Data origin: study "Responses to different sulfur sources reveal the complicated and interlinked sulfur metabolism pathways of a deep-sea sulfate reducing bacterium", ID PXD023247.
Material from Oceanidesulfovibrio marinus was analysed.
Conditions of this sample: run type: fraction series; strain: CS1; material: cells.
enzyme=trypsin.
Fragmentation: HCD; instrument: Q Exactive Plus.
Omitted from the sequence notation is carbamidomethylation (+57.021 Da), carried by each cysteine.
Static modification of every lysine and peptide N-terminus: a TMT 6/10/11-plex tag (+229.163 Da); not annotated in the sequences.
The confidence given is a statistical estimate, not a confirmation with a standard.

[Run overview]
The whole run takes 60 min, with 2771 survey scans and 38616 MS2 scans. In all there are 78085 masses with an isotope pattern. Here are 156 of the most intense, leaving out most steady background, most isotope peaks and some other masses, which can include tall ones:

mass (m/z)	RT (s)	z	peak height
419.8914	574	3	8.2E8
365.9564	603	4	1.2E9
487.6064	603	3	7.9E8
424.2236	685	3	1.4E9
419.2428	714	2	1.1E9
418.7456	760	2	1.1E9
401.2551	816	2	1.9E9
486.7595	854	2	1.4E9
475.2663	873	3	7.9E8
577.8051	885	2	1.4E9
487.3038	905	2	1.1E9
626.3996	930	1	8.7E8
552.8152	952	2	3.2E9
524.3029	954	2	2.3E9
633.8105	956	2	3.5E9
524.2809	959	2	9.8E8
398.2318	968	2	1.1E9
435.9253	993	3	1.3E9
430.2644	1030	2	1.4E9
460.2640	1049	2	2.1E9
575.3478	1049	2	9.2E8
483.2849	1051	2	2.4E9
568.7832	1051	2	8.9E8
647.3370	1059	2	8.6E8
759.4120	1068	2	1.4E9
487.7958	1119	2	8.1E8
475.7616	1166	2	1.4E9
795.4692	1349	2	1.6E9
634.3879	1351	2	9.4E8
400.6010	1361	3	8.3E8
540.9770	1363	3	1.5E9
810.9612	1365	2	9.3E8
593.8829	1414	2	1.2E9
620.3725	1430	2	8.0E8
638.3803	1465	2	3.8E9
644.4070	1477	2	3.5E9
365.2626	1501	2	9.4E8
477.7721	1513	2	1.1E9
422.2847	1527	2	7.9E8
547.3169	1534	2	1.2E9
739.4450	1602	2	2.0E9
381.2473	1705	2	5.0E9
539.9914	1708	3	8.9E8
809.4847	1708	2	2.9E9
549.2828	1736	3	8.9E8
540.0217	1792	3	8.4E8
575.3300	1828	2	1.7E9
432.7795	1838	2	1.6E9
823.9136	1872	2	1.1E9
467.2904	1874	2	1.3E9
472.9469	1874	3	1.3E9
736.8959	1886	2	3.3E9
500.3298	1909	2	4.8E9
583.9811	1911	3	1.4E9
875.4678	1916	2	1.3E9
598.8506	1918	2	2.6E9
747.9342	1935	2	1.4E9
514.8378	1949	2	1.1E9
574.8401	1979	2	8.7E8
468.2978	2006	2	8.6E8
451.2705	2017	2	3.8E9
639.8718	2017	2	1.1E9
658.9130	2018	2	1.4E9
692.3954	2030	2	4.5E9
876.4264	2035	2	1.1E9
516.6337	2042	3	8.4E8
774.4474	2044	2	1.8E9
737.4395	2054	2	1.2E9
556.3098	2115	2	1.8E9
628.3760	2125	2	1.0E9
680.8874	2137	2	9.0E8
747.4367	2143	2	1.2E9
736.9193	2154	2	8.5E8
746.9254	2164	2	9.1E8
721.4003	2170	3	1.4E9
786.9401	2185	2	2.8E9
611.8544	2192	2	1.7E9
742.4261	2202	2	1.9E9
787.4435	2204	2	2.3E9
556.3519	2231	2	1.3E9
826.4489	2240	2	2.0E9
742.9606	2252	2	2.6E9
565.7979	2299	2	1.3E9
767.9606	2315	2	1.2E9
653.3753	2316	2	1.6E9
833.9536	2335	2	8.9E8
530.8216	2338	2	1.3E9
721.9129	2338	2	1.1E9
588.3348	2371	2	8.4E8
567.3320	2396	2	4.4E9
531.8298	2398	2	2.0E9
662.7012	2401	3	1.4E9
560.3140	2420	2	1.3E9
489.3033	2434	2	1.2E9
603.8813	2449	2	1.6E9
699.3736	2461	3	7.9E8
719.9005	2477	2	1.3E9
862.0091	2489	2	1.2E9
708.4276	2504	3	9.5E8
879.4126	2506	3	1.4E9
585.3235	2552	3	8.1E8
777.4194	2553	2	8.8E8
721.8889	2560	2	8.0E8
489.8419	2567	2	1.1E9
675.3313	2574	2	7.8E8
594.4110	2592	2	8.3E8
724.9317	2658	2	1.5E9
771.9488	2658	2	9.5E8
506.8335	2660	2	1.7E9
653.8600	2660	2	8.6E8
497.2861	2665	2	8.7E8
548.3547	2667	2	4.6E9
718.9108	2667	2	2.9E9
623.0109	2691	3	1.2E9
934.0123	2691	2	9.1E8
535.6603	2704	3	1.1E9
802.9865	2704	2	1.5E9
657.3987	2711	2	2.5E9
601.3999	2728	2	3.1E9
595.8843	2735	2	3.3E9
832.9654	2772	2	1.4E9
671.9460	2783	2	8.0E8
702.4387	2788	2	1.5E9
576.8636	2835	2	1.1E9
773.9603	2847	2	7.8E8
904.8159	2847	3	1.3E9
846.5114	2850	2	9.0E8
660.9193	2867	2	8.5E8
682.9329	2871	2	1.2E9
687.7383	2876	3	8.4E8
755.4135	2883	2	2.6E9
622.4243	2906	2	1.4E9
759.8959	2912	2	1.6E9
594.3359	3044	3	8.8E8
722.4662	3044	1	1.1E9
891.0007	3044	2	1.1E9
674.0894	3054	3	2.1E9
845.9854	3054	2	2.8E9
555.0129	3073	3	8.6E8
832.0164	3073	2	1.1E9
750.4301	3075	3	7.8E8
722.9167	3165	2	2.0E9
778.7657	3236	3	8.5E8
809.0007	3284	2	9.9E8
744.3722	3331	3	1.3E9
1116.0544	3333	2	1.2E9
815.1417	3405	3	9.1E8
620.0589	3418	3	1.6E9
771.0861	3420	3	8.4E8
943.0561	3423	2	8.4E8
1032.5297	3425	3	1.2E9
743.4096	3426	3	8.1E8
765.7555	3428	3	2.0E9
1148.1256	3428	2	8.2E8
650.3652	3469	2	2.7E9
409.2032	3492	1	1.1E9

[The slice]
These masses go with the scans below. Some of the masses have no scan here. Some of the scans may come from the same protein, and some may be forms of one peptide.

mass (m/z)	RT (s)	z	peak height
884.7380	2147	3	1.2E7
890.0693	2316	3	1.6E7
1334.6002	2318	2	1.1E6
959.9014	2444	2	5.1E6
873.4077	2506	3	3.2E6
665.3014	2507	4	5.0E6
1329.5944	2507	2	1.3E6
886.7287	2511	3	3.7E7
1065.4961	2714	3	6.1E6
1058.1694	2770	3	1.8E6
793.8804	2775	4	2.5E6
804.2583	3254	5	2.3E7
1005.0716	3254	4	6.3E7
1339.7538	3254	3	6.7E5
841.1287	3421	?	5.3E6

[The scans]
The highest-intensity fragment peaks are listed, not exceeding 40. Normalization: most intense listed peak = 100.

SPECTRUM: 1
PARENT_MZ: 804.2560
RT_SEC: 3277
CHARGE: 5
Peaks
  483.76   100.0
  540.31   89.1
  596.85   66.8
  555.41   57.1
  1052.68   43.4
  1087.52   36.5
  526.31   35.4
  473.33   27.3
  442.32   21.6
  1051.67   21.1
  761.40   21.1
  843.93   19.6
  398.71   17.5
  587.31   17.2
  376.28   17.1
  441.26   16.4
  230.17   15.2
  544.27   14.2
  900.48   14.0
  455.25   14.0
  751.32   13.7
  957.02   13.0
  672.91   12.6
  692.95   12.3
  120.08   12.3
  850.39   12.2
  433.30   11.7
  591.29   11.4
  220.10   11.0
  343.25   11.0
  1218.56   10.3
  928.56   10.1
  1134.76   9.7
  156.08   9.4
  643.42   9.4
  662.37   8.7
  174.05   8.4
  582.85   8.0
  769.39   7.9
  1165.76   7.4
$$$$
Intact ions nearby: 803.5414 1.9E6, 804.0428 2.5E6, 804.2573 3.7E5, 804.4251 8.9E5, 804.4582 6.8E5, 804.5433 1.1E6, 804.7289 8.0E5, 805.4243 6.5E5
Peptide: EGKPEAGDLDSELLFTETELVKPAEVVGK (confidence 90%)
From: Adenylyl-sulfate reductase subunit beta (aprB, A0A6P1ZM66)
Assignments: 376.28 -> y1; 433.30 -> y2; 928.56 -> y7; 643.42 -> y8++; 692.95 -> y9++; 843.93 -> b12++; 900.48 -> b13++; 957.02 -> b14++; 120.08 -> Imm-F; 230.17 -> tag ion

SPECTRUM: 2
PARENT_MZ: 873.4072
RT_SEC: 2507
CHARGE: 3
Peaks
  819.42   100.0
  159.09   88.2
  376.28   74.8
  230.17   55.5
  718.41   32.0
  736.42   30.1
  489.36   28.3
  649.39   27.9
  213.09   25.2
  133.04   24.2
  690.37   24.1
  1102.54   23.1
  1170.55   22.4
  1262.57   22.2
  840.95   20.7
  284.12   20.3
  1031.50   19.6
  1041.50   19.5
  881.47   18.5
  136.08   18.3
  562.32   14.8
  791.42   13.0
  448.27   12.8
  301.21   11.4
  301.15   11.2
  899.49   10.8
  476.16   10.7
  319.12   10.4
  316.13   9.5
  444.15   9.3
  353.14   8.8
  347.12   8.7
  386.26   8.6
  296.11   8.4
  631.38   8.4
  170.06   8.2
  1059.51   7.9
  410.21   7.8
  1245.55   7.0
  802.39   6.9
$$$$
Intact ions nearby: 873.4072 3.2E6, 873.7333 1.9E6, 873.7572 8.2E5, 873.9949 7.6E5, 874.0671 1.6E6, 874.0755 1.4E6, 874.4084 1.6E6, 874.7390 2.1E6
Peptide: unknown

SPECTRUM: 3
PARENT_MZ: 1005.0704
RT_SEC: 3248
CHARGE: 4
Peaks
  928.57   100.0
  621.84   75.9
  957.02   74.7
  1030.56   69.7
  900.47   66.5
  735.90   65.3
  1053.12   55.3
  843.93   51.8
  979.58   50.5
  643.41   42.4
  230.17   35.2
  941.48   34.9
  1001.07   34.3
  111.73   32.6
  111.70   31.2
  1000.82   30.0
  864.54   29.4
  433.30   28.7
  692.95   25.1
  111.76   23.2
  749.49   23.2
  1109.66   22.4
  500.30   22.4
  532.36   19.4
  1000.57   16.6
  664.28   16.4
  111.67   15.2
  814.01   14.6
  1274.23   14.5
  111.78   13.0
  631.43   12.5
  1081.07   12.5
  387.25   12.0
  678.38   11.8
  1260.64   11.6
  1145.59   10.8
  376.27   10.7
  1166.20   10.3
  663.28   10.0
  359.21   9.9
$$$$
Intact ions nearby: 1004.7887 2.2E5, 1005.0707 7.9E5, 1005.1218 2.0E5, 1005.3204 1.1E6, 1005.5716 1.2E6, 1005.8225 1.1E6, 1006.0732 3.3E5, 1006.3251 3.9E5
Same neutral mass as scan 1, at another charge and at about the same time. Recurring here: scan 1's b12++, b13++, b14++, y1, y2, y7, y8++ and y9++.
Peptide: EGKPEAGDLDSELLFTETELVKPAEVVGK (confidence 99%)
From: Adenylyl-sulfate reductase subunit beta (aprB, A0A6P1ZM66)
Assignments: 376.27 -> y1; 433.30 -> y2; 532.36 -> y3; 631.43 -> y4; 928.57 -> y7; 643.41 -> y8++; 692.95 -> y9++; 749.49 -> y10++; 814.01 -> y11++; 864.54 -> y12++; 979.58 -> y14++; 1053.12 -> y15++; 1109.66 -> y16++; 1166.20 -> y17++; 1274.23 -> y19++; 359.21 -> b1; 387.25 -> b3++; 500.30 -> b5++; 621.84 -> b8++; 678.38 -> b9++; 735.90 -> b10++; 843.93 -> b12++; 900.47 -> b13++; 957.02 -> b14++; 1081.07 -> b16++; 1145.59 -> b17++; 1260.64 -> b19++; 1000.57 -> prec-H2O++++; 1000.82 -> prec-NH3++++; 230.17 -> tag ion; 1001.07 -> prec-NH3++++ iso1

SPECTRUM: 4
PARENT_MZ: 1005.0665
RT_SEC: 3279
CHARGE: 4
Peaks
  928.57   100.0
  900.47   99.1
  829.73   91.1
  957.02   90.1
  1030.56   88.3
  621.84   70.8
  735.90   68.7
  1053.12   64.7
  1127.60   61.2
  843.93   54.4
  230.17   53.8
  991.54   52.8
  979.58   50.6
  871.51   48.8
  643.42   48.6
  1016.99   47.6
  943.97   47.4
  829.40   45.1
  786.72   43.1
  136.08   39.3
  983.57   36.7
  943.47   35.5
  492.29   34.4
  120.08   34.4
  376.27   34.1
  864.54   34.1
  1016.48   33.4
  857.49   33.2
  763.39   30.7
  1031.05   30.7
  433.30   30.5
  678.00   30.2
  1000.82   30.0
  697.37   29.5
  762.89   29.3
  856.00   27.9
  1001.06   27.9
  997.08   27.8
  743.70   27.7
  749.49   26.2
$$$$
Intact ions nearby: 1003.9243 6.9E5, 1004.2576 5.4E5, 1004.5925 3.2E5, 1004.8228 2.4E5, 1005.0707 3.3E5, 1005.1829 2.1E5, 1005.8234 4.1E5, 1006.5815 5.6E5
The same neutral mass as scan 1, at another charge and at about the same time. Recurring here: scan 1's b12++, b13++, b14++, y1, y2, y7 and y8++.
Peptide: EGKPEAGDLDSELLFTETELVKPAEVVGK (confidence 90%)
From: Adenylyl-sulfate reductase subunit beta (aprB, A0A6P1ZM66)
Assignments: 376.27 -> y1; 433.30 -> y2; 928.57 -> y7; 643.42 -> y8++; 749.49 -> y10++; 864.54 -> y12++; 979.58 -> y14++; 1053.12 -> y15++; 621.84 -> b8++; 735.90 -> b10++; 843.93 -> b12++; 900.47 -> b13++; 957.02 -> b14++; 1000.82 -> prec-NH3++++; 120.08 -> Imm-F; 230.17 -> tag ion; 1001.06 -> prec-NH3++++ iso1

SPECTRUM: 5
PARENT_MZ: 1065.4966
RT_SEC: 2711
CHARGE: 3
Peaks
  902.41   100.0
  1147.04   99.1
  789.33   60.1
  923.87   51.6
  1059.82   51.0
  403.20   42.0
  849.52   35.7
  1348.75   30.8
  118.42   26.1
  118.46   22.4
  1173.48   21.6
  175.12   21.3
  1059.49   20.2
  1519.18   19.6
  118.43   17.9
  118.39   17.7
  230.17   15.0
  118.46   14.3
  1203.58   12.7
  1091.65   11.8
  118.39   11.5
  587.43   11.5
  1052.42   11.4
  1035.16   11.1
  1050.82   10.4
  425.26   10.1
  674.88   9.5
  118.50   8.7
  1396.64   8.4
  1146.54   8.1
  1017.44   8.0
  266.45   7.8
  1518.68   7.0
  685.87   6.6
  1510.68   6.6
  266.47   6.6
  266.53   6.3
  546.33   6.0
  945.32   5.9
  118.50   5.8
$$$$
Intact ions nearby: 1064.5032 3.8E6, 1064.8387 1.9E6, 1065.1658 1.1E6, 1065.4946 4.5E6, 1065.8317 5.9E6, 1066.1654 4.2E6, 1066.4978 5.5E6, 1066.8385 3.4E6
Peptide: KFDIEAADTTQCWMDIPCEGGNR, carrying a sodium ion in place of a proton (+21.982 Da) at an undetermined site (confidence 40%)
From: Adenylyl-sulfate reductase subunit beta (aprB, A0A6P1ZM66), if the peptide is right
Assignments: 175.12 -> y1; 403.20 -> y4; 789.33 -> y7; 902.41 -> y8; 923.87 -> y15++; 1052.42 -> y18++; 1173.48 -> y20++; 587.43 -> b1; 849.52 -> b3; 425.26 -> b3++; 1091.65 -> b5; 546.33 -> b5++; 1348.75 -> b8; 674.88 -> b8++; 1147.04 -> b15++; 1203.58 -> b16++; 1396.64 -> b19++; 1510.68 -> b22++; 1059.49 -> prec-H2O+++; 1059.82 -> prec-NH3+++; 230.17 -> tag ion

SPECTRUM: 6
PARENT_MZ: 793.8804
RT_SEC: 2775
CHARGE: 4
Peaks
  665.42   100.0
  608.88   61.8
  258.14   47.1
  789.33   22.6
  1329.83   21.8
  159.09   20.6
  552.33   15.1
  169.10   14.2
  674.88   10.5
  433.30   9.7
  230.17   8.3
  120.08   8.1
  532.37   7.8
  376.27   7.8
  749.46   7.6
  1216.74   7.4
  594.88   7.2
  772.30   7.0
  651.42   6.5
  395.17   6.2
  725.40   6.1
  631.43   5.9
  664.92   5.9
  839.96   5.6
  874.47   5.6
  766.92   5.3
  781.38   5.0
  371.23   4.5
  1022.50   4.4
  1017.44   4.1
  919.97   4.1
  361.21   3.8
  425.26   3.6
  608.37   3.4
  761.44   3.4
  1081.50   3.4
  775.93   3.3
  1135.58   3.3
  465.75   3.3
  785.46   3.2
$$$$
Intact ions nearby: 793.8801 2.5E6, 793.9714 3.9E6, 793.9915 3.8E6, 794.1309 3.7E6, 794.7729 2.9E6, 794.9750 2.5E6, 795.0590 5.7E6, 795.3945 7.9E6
Peptide: KFDIEAADTTQCWMDIPCEGGNR (confidence 90%)
From: Adenylyl-sulfate reductase subunit beta (aprB, A0A6P1ZM66)
Assignments: 789.33 -> y7; 395.17 -> y7++; 1017.44 -> y9; 425.26 -> b3++; 674.88 -> b8++; 725.40 -> b9++; 775.93 -> b10++; 839.96 -> b11++; 919.97 -> b12++; 772.30 -> y7-NH3; 766.92 -> b10-H2O++; 120.08 -> Imm-F; 159.09 -> Imm-W; 230.17 -> tag ion
Looks chimeric with: VDGSFTGEIQSEGTLVVGK (3+), giving 376.27 -> y1; 433.30 -> y2; 532.37 -> y3; 631.43 -> y4; 1022.50 -> b8; 1135.58 -> b9

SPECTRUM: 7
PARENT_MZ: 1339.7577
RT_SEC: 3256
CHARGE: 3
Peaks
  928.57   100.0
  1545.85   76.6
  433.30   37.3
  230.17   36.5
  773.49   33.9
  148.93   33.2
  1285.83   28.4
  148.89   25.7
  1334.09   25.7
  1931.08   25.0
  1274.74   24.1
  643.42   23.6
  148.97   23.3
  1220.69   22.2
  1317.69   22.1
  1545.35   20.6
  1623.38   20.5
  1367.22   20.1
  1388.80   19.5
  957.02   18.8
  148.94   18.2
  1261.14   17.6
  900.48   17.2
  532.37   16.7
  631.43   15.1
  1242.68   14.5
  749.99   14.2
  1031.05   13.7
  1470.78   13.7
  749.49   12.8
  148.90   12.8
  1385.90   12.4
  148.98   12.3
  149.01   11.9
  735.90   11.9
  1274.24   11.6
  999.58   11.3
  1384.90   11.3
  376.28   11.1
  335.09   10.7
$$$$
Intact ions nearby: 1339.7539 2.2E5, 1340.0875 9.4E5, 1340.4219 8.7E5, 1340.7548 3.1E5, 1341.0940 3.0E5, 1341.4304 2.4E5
The same neutral mass as scan 3, at another charge and at about the same time. The peaks in common include scan 3's y1, y2, y3, y4, y7, y8++, y10++ and y19++.
Peptide: EGKPEAGDLDSELLFTETELVKPAEVVGK (confidence 99%)
From: Adenylyl-sulfate reductase subunit beta (aprB, A0A6P1ZM66)
Assignments: 376.28 -> y1; 433.30 -> y2; 532.37 -> y3; 631.43 -> y4; 928.57 -> y7; 1285.83 -> y8; 643.42 -> y8++; 1384.90 -> y9; 749.49 -> y10++; 1274.24 -> y19++; 773.49 -> b3; 999.58 -> b5; 1242.68 -> b8; 1470.78 -> b10; 735.90 -> b10++; 900.48 -> b13++; 957.02 -> b14++; 1545.35 -> b22++; 1334.09 -> prec-NH3+++; 230.17 -> tag ion; 749.99 -> y10++ iso1; 1274.74 -> y19++ iso1; 1385.90 -> y9 iso1

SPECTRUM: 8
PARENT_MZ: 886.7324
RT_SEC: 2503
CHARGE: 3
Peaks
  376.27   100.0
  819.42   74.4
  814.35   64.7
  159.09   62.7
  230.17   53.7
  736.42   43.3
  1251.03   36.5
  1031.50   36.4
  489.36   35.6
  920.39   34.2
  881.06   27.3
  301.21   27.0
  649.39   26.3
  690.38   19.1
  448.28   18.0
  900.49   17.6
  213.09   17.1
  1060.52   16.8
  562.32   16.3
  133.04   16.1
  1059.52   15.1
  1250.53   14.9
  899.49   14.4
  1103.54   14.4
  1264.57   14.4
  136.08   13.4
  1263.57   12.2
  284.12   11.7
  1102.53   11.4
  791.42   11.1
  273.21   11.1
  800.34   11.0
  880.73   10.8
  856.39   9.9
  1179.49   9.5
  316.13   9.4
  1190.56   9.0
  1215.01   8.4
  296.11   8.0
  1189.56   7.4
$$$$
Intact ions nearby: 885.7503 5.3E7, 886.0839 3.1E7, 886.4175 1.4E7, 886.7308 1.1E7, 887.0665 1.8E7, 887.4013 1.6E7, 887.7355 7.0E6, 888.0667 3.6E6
Peptide: AFNQEPDACWECYSCIK plus a sodium ion in place of a proton (+21.982 Da), site not determined (confidence 90%)
From: Adenylyl-sulfate reductase subunit beta (aprB, A0A6P1ZM66)
Assignments: 376.27 -> y1; 489.36 -> y2; 649.39 -> y3; 736.42 -> y4; 899.49 -> y5; 1059.52 -> y6; 814.35 -> y10++; 920.39 -> y12++; 1179.49 -> y16++; 301.21 -> b1; 448.28 -> b2; 562.32 -> b3; 690.38 -> b4; 819.42 -> b5; 1031.50 -> b7; 1102.53 -> b8; 273.21 -> a1; 791.42 -> a5; 880.73 -> prec-H2O+++; 881.06 -> prec-NH3+++; 213.09 -> internal PD; 284.12 -> internal PDA; 133.04 -> Imm-C(cam); 136.08 -> Imm-Y; 159.09 -> Imm-W; 230.17 -> tag ion; 1060.52 -> y6 iso1; 1103.54 -> b8 iso1

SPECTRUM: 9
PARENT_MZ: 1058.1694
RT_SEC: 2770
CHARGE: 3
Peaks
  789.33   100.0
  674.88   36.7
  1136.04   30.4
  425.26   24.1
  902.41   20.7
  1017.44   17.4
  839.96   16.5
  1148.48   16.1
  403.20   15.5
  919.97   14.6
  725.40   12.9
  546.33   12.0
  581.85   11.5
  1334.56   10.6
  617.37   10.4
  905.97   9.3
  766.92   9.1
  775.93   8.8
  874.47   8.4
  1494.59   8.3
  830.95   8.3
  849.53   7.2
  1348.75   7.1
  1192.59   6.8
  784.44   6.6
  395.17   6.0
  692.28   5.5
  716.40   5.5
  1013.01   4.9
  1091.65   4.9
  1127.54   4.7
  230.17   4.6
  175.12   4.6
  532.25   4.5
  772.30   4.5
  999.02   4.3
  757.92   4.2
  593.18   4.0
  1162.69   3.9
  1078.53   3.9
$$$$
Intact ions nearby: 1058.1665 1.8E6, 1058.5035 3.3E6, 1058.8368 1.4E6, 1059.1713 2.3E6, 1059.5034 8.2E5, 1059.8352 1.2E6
Same neutral mass as scan 6, at another charge and at about the same time. The peaks in common include scan 6's b8++, b9++, b10++, b11++, b12++, y7, y7++ and y9.
Peptide: KFDIEAADTTQCWMDIPCEGGNR (confidence 99%)
From: Adenylyl-sulfate reductase subunit beta (aprB, A0A6P1ZM66)
Assignments: 175.12 -> y1; 403.20 -> y4; 532.25 -> y5; 692.28 -> y6; 789.33 -> y7; 395.17 -> y7++; 902.41 -> y8; 1017.44 -> y9; 1148.48 -> y10; 1334.56 -> y11; 1494.59 -> y12; 849.53 -> b3; 425.26 -> b3++; 1091.65 -> b5; 546.33 -> b5++; 1162.69 -> b6; 581.85 -> b6++; 617.37 -> b7++; 1348.75 -> b8; 674.88 -> b8++; 725.40 -> b9++; 775.93 -> b10++; 839.96 -> b11++; 919.97 -> b12++; 1013.01 -> b13++; 1078.53 -> b14++; 1136.04 -> b15++; 1192.59 -> b16++; 772.30 -> y7-NH3; 716.40 -> b9-H2O++; 766.92 -> b10-H2O++; 830.95 -> b11-H2O++; 1127.54 -> b15-NH3++; 593.18 -> internal CWMD; 230.17 -> tag ion

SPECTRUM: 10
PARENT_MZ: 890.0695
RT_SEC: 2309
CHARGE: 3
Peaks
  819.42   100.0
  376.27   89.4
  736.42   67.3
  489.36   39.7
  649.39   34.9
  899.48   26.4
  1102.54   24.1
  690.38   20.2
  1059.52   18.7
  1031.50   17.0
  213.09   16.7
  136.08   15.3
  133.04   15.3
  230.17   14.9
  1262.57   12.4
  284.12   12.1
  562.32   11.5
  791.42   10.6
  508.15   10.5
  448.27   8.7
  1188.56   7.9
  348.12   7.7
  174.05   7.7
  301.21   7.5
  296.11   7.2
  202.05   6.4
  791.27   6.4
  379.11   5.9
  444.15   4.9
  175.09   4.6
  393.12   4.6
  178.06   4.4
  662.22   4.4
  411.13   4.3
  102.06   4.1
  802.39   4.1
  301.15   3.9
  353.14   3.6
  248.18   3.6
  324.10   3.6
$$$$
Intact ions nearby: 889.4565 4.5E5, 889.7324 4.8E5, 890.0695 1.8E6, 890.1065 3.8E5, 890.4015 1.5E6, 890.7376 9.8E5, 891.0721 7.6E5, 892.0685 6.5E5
Relative to scan 8, this peptide measures about 10.01 Da heavier. The peaks in common include scan 8's b7, b8, y1, y2, y3, y4, y5 and y6.
Peptide: AFNQEPDACW(diox)ECYSCIK (confidence 90%)
From: Adenylyl-sulfate reductase subunit beta (aprB, A0A6P1ZM66)
Assignments: 376.27 -> y1; 489.36 -> y2; 649.39 -> y3; 736.42 -> y4; 899.48 -> y5; 1059.52 -> y6; 1188.56 -> y7; 301.21 -> b1; 448.27 -> b2; 562.32 -> b3; 690.38 -> b4; 819.42 -> b5; 1031.50 -> b7; 1102.54 -> b8; 1262.57 -> b9; 802.39 -> b5-NH3; 791.42 -> a5; 213.09 -> internal PD; 284.12 -> internal PDA; 296.11 -> internal CY-CO; 324.10 -> internal CY; 348.12 -> internal W(diox)E; 379.11 -> internal CW(diox); 393.12 -> internal CYS-H2O; 411.13 -> internal CYS; 444.15 -> internal PDAC; 508.15 -> internal CW(diox)E; 662.22 -> internal PDACW(diox); 791.27 -> internal PDACW(diox)E; 102.06 -> Imm-E; 133.04 -> Imm-C(cam); 136.08 -> Imm-Y; 230.17 -> tag ion

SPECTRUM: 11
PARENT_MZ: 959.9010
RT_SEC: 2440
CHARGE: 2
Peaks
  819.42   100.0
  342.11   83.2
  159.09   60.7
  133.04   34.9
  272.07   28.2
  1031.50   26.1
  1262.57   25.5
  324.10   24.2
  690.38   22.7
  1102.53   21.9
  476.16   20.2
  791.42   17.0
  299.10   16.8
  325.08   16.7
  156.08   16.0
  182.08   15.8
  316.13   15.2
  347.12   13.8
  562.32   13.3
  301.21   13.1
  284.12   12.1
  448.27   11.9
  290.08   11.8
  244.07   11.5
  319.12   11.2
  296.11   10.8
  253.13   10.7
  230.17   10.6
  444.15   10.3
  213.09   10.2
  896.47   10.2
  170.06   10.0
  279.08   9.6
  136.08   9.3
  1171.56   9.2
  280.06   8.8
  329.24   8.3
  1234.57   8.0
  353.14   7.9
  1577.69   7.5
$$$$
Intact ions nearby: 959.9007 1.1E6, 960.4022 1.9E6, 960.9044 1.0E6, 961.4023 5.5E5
Against scan 8, this peptide measures about 739.39 Da lighter. Recurring here: that scan's b1, b2, b3, b4, b5, b7 and b8.
Peptide: AFNQEPDACWECY (confidence 99%)
From: Adenylyl-sulfate reductase subunit beta (aprB, A0A6P1ZM66)
Assignments: 182.08 -> y1; 342.11 -> y2; 301.21 -> b1; 448.27 -> b2; 562.32 -> b3; 690.38 -> b4; 819.42 -> b5; 1031.50 -> b7; 1102.53 -> b8; 1262.57 -> b9; 1577.69 -> b11; 324.10 -> y2-H2O; 791.42 -> a5; 1234.57 -> a9; 213.09 -> internal PD; 272.07 -> internal EC-H2O; 284.12 -> internal PDA; 290.08 -> internal EC; 316.13 -> internal WE; 319.12 -> internal CW-CO; 347.12 -> internal CW; 444.15 -> internal PDAC; 476.16 -> internal CWE; 133.04 -> Imm-C(cam); 136.08 -> Imm-Y; 159.09 -> Imm-W; 230.17 -> tag ion

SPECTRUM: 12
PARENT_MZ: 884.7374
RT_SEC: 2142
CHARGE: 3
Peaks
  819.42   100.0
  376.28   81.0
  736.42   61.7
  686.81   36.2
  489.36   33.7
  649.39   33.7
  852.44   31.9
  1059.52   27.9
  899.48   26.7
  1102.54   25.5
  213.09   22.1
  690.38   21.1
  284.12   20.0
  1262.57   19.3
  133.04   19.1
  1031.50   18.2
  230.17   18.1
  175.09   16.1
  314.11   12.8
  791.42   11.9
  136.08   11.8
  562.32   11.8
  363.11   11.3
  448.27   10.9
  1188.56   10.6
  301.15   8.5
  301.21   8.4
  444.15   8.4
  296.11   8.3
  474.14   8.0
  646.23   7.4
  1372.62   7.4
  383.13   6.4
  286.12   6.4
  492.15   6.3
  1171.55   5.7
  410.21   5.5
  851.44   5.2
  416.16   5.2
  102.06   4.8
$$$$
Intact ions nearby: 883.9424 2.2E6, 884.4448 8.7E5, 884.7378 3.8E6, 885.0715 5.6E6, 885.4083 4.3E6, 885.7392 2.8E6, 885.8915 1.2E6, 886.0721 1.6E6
Relative to scan 8, the neutral mass is about 5.99 Da lighter. The peaks in common include scan 8's b7, b8, y1, y2, y3, y4, y5 and y6.
Peptide: AFNQEPDACW(ox)ECYSCIK (confidence 90%)
From: Adenylyl-sulfate reductase subunit beta (aprB, A0A6P1ZM66)
Assignments: 376.28 -> y1; 489.36 -> y2; 649.39 -> y3; 736.42 -> y4; 899.48 -> y5; 1059.52 -> y6; 1188.56 -> y7; 301.21 -> b1; 448.27 -> b2; 562.32 -> b3; 690.38 -> b4; 819.42 -> b5; 1031.50 -> b7; 1102.54 -> b8; 1262.57 -> b9; 1372.62 -> y8-H2O; 686.81 -> y8-H2O++; 791.42 -> a5; 213.09 -> internal PD; 284.12 -> internal PDA; 363.11 -> internal CW(ox); 444.15 -> internal PDAC; 474.14 -> internal CW(ox)E-H2O; 492.15 -> internal CW(ox)E; 646.23 -> internal PDACW(ox); 102.06 -> Imm-E; 133.04 -> Imm-C(cam); 136.08 -> Imm-Y; 230.17 -> tag ion

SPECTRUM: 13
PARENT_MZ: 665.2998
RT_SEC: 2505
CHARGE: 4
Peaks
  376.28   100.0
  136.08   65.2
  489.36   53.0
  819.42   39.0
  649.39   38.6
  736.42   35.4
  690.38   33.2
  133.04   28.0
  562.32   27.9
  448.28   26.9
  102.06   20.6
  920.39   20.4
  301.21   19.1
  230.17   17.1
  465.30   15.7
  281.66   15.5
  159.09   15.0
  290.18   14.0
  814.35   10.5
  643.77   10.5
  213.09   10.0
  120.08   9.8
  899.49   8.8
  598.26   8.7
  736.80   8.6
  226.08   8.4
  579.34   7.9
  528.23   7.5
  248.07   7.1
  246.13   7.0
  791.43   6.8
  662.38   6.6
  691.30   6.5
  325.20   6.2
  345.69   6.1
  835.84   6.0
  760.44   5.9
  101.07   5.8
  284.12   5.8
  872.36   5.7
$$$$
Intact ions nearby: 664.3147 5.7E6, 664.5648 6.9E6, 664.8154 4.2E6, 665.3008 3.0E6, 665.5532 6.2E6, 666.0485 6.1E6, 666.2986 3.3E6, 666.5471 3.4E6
The same neutral mass as scan 8, in a different charge state and at about the same time. Recurring here: scan 8's b5, y1, y2, y3, y4, y5, y10++ and y12++.
Peptide: AFNQEPDACWECYSCIK and a sodium ion in place of a proton (+21.982 Da), position not fixed by the fragments (confidence 90%)
From: Adenylyl-sulfate reductase subunit beta (aprB, A0A6P1ZM66)
Assignments: 376.28 -> y1; 489.36 -> y2; 649.39 -> y3; 325.20 -> y3++; 736.42 -> y4; 899.49 -> y5; 814.35 -> y10++; 920.39 -> y12++; 301.21 -> b1; 448.28 -> b2; 562.32 -> b3; 690.38 -> b4; 819.42 -> b5; 662.38 -> a4; 791.43 -> a5; 213.09 -> internal PD; 248.07 -> internal SC; 284.12 -> internal PDA; 101.07 -> Imm-Q; 102.06 -> Imm-E; 120.08 -> Imm-F; 133.04 -> Imm-C(cam); 136.08 -> Imm-Y; 159.09 -> Imm-W; 230.17 -> tag ion

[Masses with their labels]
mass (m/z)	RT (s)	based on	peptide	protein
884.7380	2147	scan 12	AFNQEPDACW(ox)ECYSCIK	aprB
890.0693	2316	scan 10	AFNQEPDACW(diox)ECYSCIK	aprB
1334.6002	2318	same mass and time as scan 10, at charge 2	AFNQEPDACW(diox)ECYSCIK	aprB
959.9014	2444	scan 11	AFNQEPDACWECY	aprB
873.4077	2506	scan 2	not assigned	-
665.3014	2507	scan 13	AFNQEPDACWECYSCIK, carrying a sodium ion in place of a proton (+21.982 Da) at an undetermined site	aprB
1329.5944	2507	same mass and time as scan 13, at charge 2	AFNQEPDACWECYSCIK with a sodium ion in place of a proton (+21.982 Da) (unlocalised)	aprB
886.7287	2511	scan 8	AFNQEPDACWECYSCIK, carrying a sodium ion in place of a proton (+21.982 Da) at an undetermined site	aprB
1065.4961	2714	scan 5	KFDIEAADTTQCWMDIPCEGGNR, carrying a sodium ion in place of a proton (+21.982 Da) at an undetermined site (only a guess)	aprB, if the peptide is right
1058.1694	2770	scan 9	KFDIEAADTTQCWMDIPCEGGNR	aprB
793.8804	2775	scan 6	KFDIEAADTTQCWMDIPCEGGNR	aprB
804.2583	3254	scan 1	EGKPEAGDLDSELLFTETELVKPAEVVGK	aprB
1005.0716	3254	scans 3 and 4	EGKPEAGDLDSELLFTETELVKPAEVVGK	aprB
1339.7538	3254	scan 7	EGKPEAGDLDSELLFTETELVKPAEVVGK	aprB
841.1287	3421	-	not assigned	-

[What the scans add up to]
- Scans 1, 3, 4, 6, 7, 8, 9, 10, 11, 12 and 13: 4 peptides of Adenylyl-sulfate reductase subunit beta (aprB, A0A6P1ZM66). These scans cover residues 39-55 and 116-167 of its 167 residues. Scan 5 may belong here too.